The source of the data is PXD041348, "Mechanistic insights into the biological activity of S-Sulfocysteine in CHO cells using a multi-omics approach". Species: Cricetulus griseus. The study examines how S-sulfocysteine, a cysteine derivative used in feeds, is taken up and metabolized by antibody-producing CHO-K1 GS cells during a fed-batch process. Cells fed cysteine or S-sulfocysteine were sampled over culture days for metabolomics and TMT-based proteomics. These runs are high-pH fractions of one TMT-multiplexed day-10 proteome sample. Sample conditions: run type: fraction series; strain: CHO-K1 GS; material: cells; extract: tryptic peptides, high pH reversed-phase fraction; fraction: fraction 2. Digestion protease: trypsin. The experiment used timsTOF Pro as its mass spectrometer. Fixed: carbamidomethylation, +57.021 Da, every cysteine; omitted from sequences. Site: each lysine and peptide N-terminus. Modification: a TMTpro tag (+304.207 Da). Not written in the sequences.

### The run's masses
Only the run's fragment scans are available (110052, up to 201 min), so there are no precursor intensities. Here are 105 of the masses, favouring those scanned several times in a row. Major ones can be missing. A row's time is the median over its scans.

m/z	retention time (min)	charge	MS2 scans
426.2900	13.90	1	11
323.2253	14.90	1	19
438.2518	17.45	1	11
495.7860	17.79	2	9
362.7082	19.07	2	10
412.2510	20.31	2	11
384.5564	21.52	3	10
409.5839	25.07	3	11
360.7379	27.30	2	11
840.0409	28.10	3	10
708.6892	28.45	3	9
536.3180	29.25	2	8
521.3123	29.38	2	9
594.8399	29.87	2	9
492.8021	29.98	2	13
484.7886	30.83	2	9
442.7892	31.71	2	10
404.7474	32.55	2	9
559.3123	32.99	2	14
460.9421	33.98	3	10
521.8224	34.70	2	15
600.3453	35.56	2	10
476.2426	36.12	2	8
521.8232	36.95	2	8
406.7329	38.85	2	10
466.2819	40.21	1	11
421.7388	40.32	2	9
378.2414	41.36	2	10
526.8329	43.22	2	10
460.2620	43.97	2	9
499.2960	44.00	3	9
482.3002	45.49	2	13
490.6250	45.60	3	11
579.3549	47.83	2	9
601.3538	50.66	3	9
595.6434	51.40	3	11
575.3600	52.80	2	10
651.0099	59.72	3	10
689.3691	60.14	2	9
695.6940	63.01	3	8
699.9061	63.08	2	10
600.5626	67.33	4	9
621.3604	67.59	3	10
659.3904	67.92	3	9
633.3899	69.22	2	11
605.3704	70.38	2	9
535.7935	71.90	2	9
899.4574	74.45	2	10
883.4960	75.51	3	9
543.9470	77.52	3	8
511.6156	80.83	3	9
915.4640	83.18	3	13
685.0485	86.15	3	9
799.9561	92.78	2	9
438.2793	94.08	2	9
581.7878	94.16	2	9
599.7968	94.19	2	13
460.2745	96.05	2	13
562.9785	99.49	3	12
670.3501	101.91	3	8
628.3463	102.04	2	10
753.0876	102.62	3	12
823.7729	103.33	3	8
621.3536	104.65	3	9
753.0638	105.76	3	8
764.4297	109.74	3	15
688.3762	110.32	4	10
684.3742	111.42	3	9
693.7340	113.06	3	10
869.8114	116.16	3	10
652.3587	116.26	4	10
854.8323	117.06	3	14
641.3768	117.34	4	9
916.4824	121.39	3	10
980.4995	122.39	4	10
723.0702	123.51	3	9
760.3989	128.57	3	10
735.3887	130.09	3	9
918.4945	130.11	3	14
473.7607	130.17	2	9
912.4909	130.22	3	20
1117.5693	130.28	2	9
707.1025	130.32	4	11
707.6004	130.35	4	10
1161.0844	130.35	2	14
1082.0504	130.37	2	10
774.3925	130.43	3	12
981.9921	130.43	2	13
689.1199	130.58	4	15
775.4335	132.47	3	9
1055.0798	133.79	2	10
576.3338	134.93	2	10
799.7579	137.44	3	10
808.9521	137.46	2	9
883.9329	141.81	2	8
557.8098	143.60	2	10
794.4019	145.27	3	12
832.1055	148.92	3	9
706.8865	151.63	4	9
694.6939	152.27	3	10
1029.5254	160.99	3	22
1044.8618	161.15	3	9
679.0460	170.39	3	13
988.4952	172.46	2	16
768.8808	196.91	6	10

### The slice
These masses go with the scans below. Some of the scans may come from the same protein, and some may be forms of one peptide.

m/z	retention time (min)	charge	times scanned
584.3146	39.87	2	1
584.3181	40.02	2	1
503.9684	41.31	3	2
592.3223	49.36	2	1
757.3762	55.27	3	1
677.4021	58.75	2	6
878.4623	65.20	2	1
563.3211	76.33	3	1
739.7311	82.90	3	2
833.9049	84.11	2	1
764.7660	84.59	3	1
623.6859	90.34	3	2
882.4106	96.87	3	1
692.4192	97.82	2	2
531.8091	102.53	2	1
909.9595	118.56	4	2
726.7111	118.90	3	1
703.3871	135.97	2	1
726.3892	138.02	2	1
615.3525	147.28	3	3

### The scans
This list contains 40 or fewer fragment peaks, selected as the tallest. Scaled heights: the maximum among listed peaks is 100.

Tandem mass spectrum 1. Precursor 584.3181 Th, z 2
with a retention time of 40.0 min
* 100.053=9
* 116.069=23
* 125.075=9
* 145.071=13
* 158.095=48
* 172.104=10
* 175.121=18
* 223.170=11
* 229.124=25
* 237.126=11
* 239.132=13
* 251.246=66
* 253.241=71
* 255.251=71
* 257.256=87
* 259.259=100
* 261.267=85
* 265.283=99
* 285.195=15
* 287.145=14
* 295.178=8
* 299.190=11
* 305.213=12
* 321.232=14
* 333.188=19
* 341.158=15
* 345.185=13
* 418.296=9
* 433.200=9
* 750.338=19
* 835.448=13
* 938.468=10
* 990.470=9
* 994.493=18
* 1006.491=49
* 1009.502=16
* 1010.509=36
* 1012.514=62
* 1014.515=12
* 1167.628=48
Putative peptide: IGGSTDTGR - strong, 90%
Source protein: Dolichyl-diphosphooligosaccharide--protein glycosyltransferase subunit STT3A (Stt3a, A0A9J7JKB1)
Fragment ions: 175.121 (y(1)), 333.188 (y(3)), 750.338 (y(8)), 418.296 (b(1)), 835.448 (b(6)), 158.095 (y(1)-17), 1167.628 (p), 305.213 (tag ion)

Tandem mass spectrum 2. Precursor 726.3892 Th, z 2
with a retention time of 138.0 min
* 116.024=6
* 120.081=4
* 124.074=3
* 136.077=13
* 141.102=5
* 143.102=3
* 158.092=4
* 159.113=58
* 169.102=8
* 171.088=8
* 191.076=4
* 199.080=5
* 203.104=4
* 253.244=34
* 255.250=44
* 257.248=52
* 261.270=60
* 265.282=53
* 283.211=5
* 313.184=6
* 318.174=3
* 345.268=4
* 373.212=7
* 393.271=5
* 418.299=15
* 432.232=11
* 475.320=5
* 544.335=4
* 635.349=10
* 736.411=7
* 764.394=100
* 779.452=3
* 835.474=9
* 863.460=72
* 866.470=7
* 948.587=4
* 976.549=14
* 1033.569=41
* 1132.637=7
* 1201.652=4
Putative peptide: LGCEVLGVSVD - very strong, 99%
Source protein: Peroxiredoxin-2 (PRDX2, Q8K3U7)
Fragment ions: 418.299 (b(1)), 475.320 (b(2)), 635.349 (b(3)), 764.394 (b(4)), 863.460 (b(5)), 976.549 (b(6)), 1033.569 (b(7)), 1132.637 (b(8)), 1201.652 (b(9)-18)

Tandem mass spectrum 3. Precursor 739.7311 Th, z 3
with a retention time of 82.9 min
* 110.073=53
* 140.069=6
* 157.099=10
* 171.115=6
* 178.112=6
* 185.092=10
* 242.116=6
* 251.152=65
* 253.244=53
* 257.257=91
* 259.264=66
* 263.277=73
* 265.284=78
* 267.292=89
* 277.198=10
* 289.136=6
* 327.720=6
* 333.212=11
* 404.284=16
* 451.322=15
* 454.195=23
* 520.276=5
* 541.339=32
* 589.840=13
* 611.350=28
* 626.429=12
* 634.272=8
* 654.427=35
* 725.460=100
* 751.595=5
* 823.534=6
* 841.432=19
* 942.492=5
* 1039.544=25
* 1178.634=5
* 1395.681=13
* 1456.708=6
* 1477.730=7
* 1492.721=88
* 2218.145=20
Putative peptide: VHLAPPSGDPTTECK - very strong, 99%
Source protein: 14 kDa phosphohistidine phosphatase (Phpt1, G3IHB0)
Fragment ions: 451.322 (y(1)), 611.350 (y(2)), 841.432 (y(4)), 942.492 (y(5)), 1039.544 (y(6)), 520.276 (y(6)^2), 1395.681 (y(10)), 1492.721 (y(11)), 404.284 (b(1)), 541.339 (b(2)), 654.427 (b(3)), 327.720 (b(3)^2), 725.460 (b(4)), 1178.634 (b(9)), 626.429 (a(3)), 157.099 (internal-PS-28), 185.092 (internal-PS), 242.116 (internal-PSG), 251.152 (internal-HL), 454.195 (internal-PPSGD), 110.073 (immonium H)

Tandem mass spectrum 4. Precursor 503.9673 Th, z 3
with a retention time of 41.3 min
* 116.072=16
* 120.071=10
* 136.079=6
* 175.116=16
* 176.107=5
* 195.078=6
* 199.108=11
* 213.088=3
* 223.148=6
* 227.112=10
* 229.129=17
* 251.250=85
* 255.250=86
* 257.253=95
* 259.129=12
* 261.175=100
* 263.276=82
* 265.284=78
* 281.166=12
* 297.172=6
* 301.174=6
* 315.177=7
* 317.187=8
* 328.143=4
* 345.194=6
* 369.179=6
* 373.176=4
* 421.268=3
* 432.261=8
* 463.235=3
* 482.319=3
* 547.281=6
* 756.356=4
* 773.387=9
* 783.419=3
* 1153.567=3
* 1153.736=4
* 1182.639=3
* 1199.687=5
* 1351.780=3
Putative peptide: KPETEAAR - strong, 90%
Source protein: WD repeat domain 5 (Wdr5, G3ID93)
Fragment ions: 175.116 (y(1)), 317.187 (y(3)), 547.281 (y(5)), 773.387 (y(7)), 482.319 (b(3)^2), 229.129 (y(2)-17), 756.356 (y(7)-17)

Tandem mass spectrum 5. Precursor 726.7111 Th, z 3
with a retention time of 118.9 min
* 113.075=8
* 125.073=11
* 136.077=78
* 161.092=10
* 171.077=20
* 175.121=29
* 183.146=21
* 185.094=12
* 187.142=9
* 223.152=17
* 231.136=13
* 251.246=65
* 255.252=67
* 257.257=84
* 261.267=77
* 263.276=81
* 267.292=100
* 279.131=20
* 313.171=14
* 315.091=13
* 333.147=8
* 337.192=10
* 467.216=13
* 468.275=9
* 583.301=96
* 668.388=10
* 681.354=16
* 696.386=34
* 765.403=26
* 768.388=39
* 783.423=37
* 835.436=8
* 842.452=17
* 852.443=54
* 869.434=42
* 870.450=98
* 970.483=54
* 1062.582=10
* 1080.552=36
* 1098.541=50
Putative peptide: YDLSSPIQTTSTLYER - very strong, 99%
Source protein: Transmembrane protein 214 (Tmem214, A0A8C2MYY7)
Fragment ions: 175.121 (y(1)), 681.354 (y(5)), 768.388 (y(6)), 869.434 (y(7)), 970.483 (y(8)), 1098.541 (y(9)), 468.275 (b(1)), 583.301 (b(2)), 696.386 (b(3)), 783.423 (b(4)), 870.450 (b(5)), 765.403 (b(4)-18), 852.443 (b(5)-18), 1062.582 (b(7)-18), 668.388 (a(3)), 842.452 (a(5)), 136.077 (immonium Y)

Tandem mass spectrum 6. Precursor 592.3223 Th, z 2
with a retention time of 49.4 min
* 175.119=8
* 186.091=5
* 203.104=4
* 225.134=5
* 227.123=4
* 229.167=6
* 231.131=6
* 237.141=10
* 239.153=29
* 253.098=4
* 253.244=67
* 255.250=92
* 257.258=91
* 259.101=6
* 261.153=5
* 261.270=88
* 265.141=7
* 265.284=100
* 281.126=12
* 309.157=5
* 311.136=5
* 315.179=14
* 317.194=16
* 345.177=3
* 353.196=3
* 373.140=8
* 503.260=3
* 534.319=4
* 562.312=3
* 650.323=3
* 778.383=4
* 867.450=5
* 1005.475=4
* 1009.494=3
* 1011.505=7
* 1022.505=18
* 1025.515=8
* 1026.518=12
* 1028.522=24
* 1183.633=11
Putative peptide: TQFGEAAR - strong, 90%
Source protein: Transmembrane protein 214 (Tmem214, A0A8C2MYY7)
Fragment ions: 175.119 (y(1)), 317.194 (y(3)), 503.260 (y(5)), 650.323 (y(6)), 778.383 (y(7)), 534.319 (b(2)), 867.450 (b(5)), 1183.633 (p)

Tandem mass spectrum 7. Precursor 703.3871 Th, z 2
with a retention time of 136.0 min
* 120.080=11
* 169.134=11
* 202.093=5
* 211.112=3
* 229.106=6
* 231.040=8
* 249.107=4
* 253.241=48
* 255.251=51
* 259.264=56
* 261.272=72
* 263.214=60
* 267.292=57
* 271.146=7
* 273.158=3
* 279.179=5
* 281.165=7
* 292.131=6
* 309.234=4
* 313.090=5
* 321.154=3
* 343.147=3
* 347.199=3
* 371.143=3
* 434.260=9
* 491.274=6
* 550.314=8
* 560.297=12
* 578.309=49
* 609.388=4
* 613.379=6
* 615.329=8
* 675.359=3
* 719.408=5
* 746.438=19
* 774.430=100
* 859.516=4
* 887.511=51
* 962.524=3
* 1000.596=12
Putative peptide: EGSPVLLNCL - very strong, 99%
Source protein: Dolichyl-diphosphooligosaccharide--protein glycosyltransferase subunit STT3A (Stt3a, A0A9J7JKB1)
Fragment ions: 292.131 (y(2)), 434.260 (b(1)), 491.274 (b(2)), 578.309 (b(3)), 675.359 (b(4)), 774.430 (b(5)), 887.511 (b(6)), 1000.596 (b(7)), 560.297 (b(3)-18), 550.314 (a(3)), 746.438 (a(5)), 859.516 (a(6))

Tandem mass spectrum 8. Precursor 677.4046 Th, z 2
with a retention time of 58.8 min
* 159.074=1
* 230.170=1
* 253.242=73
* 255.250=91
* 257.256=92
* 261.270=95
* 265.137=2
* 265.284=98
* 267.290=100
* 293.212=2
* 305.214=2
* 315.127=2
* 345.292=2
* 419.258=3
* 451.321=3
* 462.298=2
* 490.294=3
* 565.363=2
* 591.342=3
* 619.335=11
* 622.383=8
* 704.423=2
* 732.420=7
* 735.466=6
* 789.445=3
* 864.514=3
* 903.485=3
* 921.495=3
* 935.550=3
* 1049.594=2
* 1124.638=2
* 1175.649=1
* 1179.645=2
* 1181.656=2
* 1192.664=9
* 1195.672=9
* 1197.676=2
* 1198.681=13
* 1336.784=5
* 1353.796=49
Putative peptide: NAEIGNK - strong, 90%
Source protein: Dolichyl-diphosphooligosaccharide--protein glycosyltransferase subunit STT3A (Stt3a, A0A9J7JKB1)
Fragment ions: 451.321 (y(1)), 565.363 (y(2)), 622.383 (y(3)), 735.466 (y(4)), 864.514 (y(5)), 935.550 (y(6)), 419.258 (b(1)), 490.294 (b(2)), 619.335 (b(3)), 732.420 (b(4)), 789.445 (b(5)), 903.485 (b(6)), 462.298 (a(2)), 591.342 (a(3)), 704.423 (a(4)), 1353.796 (p), 305.214 (tag ion)

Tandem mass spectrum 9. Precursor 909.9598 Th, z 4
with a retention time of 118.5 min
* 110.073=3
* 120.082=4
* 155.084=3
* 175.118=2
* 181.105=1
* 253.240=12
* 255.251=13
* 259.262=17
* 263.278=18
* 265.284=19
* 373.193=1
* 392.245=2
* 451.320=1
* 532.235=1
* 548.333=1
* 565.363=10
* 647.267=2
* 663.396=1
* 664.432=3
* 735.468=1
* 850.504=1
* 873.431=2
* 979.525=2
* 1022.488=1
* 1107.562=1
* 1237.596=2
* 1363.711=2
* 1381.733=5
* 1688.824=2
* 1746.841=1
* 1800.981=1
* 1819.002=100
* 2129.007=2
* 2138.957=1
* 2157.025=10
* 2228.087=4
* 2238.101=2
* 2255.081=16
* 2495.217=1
Putative peptide: SASIDSNQEPFAHGAPENVPGTFEDAVNK - strong, 90%
Source protein: Malic enzyme (Me2, A0A9J7FCB0)
Fragment ions: 451.320 (y(1)), 565.363 (y(2)), 664.432 (y(3)), 735.468 (y(4)), 850.504 (y(5)), 979.525 (y(6)), 1381.733 (y(10)), 392.245 (b(1)), 663.396 (b(4)), 1107.562 (b(8)), 1688.824 (b(13)), 873.431 (b(14)^2), 2157.025 (b(18)), 548.333 (y(2)-17), 1363.711 (y(10)-18), 2238.101 (b(19)-18), 110.073 (immonium H), 120.082 (immonium F)

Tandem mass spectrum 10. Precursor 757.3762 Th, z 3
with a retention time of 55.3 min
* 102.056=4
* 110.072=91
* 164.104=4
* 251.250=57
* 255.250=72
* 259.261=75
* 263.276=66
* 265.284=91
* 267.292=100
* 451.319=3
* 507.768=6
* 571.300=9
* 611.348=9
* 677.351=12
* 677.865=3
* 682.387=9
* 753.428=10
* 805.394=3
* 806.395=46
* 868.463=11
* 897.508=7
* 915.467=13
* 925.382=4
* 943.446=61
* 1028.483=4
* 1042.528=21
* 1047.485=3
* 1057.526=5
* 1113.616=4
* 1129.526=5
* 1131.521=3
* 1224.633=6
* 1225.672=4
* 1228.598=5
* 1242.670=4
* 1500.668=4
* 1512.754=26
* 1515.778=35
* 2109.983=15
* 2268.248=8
Putative peptide: GSGGNEHVVTCDAACK - very strong, 99%
Source protein: Transmembrane protein 214 (Tmem214, A0A8C2MYY7)
Fragment ions: 451.319 (y(1)), 611.348 (y(2)), 682.387 (y(3)), 753.428 (y(4)), 868.463 (y(5)), 1028.483 (y(6)), 1129.526 (y(7)), 1228.598 (y(8)), 677.351 (b(5)), 806.395 (b(6)), 943.446 (b(7)), 1042.528 (b(8)), 571.300 (b(9)^2), 1224.633 (b(10)-18), 1500.668 (b(12)-17), 102.056 (immonium E), 110.072 (immonium H)

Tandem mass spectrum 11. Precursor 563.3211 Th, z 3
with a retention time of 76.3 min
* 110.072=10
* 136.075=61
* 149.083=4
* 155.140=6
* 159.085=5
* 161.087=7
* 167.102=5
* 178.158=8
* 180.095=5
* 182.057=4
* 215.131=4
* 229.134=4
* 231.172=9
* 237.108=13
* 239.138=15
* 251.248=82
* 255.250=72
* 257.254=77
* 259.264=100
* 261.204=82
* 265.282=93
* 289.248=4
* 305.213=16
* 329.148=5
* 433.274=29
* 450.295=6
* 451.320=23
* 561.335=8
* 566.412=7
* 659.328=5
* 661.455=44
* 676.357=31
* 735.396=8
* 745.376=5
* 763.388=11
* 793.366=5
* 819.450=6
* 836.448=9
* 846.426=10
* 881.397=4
Putative peptide: QQDSTYPIK - very strong, 99%
Source protein: Dolichyl-diphosphooligosaccharide--protein glycosyltransferase subunit STT3A (Stt3a, A0A9J7JKB1)
Fragment ions: 451.320 (y(1)), 661.455 (y(3)), 433.274 (b(1)), 561.335 (b(2)), 676.357 (b(3)), 763.388 (b(4)), 659.328 (b(3)-17), 745.376 (b(4)-18), 846.426 (b(5)-18), 735.396 (a(4)), 136.075 (immonium Y), 305.213 (tag ion)

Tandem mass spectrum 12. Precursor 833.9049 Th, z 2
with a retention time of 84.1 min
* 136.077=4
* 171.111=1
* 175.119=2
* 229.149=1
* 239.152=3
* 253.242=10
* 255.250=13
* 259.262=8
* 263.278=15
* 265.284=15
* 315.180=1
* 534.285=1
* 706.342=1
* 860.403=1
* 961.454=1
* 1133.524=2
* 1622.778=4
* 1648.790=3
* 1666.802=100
Putative peptide: NDYYTPTGEFR - strong, 90%
Source protein: Dolichyl-diphosphooligosaccharide--protein glycosyltransferase subunit STT3A (Stt3a, A0A9J7JKB1)
Fragment ions: 175.119 (y(1)), 706.342 (y(6)), 1133.524 (y(9)), 534.285 (b(2)), 860.403 (b(4)), 961.454 (b(5)), 1666.802 (p), 136.077 (immonium Y)

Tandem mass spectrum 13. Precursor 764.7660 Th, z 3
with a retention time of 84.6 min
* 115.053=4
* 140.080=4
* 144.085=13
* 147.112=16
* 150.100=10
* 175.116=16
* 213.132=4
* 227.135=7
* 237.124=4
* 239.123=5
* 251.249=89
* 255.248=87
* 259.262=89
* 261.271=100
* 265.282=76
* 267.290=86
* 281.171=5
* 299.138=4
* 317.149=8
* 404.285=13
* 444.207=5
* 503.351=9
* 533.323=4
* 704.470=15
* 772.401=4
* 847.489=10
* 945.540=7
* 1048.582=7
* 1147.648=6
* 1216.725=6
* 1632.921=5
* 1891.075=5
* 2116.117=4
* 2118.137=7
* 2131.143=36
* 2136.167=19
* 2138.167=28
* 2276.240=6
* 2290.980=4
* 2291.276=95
Putative peptide: VVTGADVAQVNDDKPR - strong, 90%
Source protein: Biorientation of chromosomes in cell division protein 1 (H671_1g2864, A0A061IIC1)
Fragment ions: 175.116 (y(1)), 704.470 (y(3)), 1048.582 (y(6)), 1147.648 (y(7)), 404.285 (b(1)), 503.351 (b(2)), 847.489 (b(6)), 2118.137 (b(15)), 772.401 (y(11)-17^2)

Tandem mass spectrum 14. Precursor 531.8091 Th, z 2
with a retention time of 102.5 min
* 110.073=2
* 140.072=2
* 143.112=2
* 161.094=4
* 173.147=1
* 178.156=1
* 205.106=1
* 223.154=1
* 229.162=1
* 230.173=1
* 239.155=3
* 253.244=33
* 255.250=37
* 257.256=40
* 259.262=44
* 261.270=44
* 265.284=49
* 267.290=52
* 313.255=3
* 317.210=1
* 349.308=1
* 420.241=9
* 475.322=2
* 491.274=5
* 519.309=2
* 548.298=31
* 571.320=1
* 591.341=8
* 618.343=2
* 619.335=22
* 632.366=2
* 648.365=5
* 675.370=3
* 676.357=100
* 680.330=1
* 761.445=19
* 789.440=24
Putative peptide: DAGAGLLAA - very strong, 99%
Source protein: Dolichyl-diphosphooligosaccharide--protein glycosyltransferase subunit STT3A (Stt3a, A0A9J7JKB1)
Fragment ions: 161.094 (y(2)), 420.241 (b(1)), 491.274 (b(2)), 548.298 (b(3)), 619.335 (b(4)), 676.357 (b(5)), 789.440 (b(6)), 591.341 (a(4)), 648.365 (a(5)), 761.445 (a(6))

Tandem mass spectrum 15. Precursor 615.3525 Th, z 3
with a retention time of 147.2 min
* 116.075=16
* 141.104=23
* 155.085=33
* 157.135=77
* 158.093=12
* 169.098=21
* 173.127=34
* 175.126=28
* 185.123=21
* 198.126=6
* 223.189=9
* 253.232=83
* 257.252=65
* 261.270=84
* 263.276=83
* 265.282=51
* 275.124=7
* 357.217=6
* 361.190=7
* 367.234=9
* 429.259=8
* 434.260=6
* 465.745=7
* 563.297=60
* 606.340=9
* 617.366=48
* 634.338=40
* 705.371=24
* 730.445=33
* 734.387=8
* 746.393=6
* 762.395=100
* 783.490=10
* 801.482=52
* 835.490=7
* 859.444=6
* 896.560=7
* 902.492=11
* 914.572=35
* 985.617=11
Putative peptide: EEAAGPALALSLIER - very strong, 99%
Source protein: Phosphoinositide phospholipase C (Plcd1, G3GVA5)
Fragment ions: 617.366 (y(5)), 730.445 (y(6)), 801.482 (y(7)), 914.572 (y(8)), 985.617 (y(9)), 434.260 (b(1)), 563.297 (b(2)), 634.338 (b(3)), 705.371 (b(4)), 762.395 (b(5)), 859.444 (b(6)), 158.093 (y(1)-17), 357.217 (y(6)-17^2), 896.560 (y(8)-18), 606.340 (a(3))

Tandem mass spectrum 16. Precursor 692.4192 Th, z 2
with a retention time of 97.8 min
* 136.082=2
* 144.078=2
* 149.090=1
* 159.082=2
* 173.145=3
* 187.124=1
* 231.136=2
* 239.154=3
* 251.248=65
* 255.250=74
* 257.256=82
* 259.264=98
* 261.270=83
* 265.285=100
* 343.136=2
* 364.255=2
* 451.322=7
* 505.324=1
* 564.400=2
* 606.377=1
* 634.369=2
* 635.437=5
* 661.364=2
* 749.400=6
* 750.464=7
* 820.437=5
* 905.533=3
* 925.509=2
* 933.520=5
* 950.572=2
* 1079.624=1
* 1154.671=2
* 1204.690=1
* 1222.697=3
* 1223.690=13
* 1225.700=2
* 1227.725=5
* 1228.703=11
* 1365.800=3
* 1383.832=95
Putative peptide: SLEDALK - strong, 85% / SIEDALK - very weak, 5%
Leucine and isoleucine cannot be told apart here.
Source protein: Transmembrane protein 214 (Tmem214, A0A8C2MYY7)
Fragment ions, assuming the first: 451.322 (y(1)), 564.400 (y(2)), 635.437 (y(3)), 750.464 (y(4)), 505.324 (b(2)), 634.369 (b(3)), 749.400 (b(4)), 820.437 (b(5)), 933.520 (b(6)), 364.255 (a(1)), 606.377 (a(3)), 1383.832 (p)

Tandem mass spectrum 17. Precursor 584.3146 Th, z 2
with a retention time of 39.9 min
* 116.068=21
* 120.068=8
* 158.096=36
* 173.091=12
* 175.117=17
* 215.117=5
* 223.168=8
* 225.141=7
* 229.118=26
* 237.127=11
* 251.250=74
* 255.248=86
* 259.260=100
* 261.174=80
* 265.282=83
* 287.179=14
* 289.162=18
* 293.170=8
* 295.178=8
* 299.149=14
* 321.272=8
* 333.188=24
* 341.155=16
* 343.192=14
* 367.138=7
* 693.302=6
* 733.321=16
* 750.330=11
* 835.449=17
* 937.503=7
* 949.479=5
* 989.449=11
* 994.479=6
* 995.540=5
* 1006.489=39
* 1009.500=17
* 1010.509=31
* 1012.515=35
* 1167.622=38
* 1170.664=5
The same precursor as scan 1 and at about the same time. Shared peaks include scan 1's b(6), y(1), y(3) and y(8).
Putative peptide: IGGSTDTGR - strong, 90%
Source protein: Dolichyl-diphosphooligosaccharide--protein glycosyltransferase subunit STT3A (Stt3a, A0A9J7JKB1)
Fragment ions: 175.117 (y(1)), 333.188 (y(3)), 750.330 (y(8)), 835.449 (b(6)), 215.117 (y(2)-17), 733.321 (y(8)-17), 1167.622 (p)

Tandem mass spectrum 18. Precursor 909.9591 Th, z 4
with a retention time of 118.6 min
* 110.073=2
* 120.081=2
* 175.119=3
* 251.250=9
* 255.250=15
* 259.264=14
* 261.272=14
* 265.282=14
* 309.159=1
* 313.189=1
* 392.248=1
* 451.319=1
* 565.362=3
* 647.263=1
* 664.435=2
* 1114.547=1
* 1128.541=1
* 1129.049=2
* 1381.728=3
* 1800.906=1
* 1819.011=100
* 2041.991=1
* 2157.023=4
The same precursor as scan 9 and at about the same time. The peaks in common include scan 9's b(1), b(18), y(1), y(2), y(3) and y(10).
Putative peptide: SASIDSNQEPFAHGAPENVPGTFEDAVNK - weak, 60%
Source protein: Malic enzyme (Me2, A0A9J7FCB0), if the peptide is right
Fragment ions: 451.319 (y(1)), 565.362 (y(2)), 664.435 (y(3)), 1381.728 (y(10)), 392.248 (b(1)), 2157.023 (b(18)), 1128.541 (b(19)^2), 110.073 (immonium H), 120.081 (immonium F), 1129.049 (b(19)^2 isotope)

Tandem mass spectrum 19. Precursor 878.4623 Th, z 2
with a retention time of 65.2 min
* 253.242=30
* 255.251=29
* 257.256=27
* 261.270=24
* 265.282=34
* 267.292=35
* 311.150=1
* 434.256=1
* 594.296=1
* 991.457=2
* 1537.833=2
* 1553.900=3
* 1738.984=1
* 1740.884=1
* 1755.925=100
Putative peptide: ECPGQDLNSK - strong, 90%
Source protein: Biorientation of chromosomes in cell division protein 1 (H671_1g2864, A0A061IIC1)
Fragment ions: 434.256 (b(1)), 594.296 (b(2)), 991.457 (b(6)), 1755.925 (p)

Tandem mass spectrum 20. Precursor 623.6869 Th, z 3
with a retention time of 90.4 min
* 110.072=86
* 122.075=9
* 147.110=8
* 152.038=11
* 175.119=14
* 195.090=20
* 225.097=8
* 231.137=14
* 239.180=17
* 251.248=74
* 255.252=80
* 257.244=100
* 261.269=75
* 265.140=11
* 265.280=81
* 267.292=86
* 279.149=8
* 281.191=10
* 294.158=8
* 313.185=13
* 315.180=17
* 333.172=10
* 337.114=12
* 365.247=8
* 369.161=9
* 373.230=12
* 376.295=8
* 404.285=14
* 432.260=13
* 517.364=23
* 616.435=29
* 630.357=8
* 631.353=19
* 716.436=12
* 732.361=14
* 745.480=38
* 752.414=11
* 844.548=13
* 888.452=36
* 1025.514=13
Putative peptide: VIVEVHGVGQDVASR - very strong, 99%
Source protein: Phosphoinositide phospholipase C (Plcd1, G3GVA5)
Fragment ions: 175.119 (y(1)), 432.260 (y(4)), 732.361 (y(7)), 888.452 (y(9)), 1025.514 (y(10)), 404.285 (b(1)), 517.364 (b(2)), 616.435 (b(3)), 745.480 (b(4)), 844.548 (b(5)), 315.180 (y(3)-18), 265.140 (y(5)-18^2), 294.158 (internal-VHG), 110.072 (immonium H)

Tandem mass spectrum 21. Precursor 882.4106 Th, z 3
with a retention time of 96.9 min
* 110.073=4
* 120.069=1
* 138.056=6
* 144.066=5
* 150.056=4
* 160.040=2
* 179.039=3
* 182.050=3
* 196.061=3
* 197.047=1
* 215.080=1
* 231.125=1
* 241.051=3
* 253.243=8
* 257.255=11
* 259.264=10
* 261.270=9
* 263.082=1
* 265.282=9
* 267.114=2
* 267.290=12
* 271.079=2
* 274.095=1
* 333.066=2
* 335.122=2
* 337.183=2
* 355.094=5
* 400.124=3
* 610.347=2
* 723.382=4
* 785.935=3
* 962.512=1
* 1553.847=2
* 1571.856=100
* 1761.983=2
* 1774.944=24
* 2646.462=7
Putative peptide: no peptide assigned

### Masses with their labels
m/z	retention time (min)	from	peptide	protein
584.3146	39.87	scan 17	IGGSTDTGR	Stt3a
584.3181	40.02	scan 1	IGGSTDTGR	Stt3a
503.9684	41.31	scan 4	KPETEAAR	Wdr5
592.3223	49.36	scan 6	TQFGEAAR	Tmem214
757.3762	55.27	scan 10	GSGGNEHVVTCDAACK	Tmem214
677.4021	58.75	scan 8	NAEIGNK	Stt3a
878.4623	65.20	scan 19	ECPGQDLNSK	Biorientation of chromosomes in cell division protein 1 (A0A061IIC1)
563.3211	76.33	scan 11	QQDSTYPIK	Stt3a
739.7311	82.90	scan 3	VHLAPPSGDPTTECK	Phpt1
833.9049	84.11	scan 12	NDYYTPTGEFR	Stt3a
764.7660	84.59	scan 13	VVTGADVAQVNDDKPR	Biorientation of chromosomes in cell division protein 1 (A0A061IIC1)
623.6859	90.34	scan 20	VIVEVHGVGQDVASR	Plcd1
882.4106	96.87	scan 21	unlabelled	-
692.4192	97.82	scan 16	SLEDALK	Tmem214
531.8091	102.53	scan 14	DAGAGLLAA	Stt3a
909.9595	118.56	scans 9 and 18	SASIDSNQEPFAHGAPENVPGTFEDAVNK	Me2
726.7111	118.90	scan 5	YDLSSPIQTTSTLYER	Tmem214
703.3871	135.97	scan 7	EGSPVLLNCL	Stt3a
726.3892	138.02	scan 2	LGCEVLGVSVD	PRDX2
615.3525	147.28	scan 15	EEAAGPALALSLIER	Plcd1

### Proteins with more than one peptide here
- Scans 1, 7, 8, 11, 12, 14 and 17: 6 peptides of Dolichyl-diphosphooligosaccharide--protein glycosyltransferase subunit STT3A (Stt3a, A0A9J7JKB1). These scans cover residues 188-196, 493-501, 650-658, 663-673, 677-686 and 713-719 of its 753 residues.
- Scans 5, 6, 10 and 16: 4 peptides of Transmembrane protein 214 (Tmem214, A0A8C2MYY7). These scans cover residues 46-61, 109-115, 453-468 and 655-662 of its 686 residues.
- Scans 13 and 19: 2 peptides of Biorientation of chromosomes in cell division protein 1 (H671_1g2864, A0A061IIC1). These scans cover residues 1746-1761 and 2422-2431 of its 3067 residues.
- Scans 15 and 20: 2 peptides of Phosphoinositide phospholipase C (Plcd1, G3GVA5). These scans cover residues 269-283 and 682-696 of its 782 residues.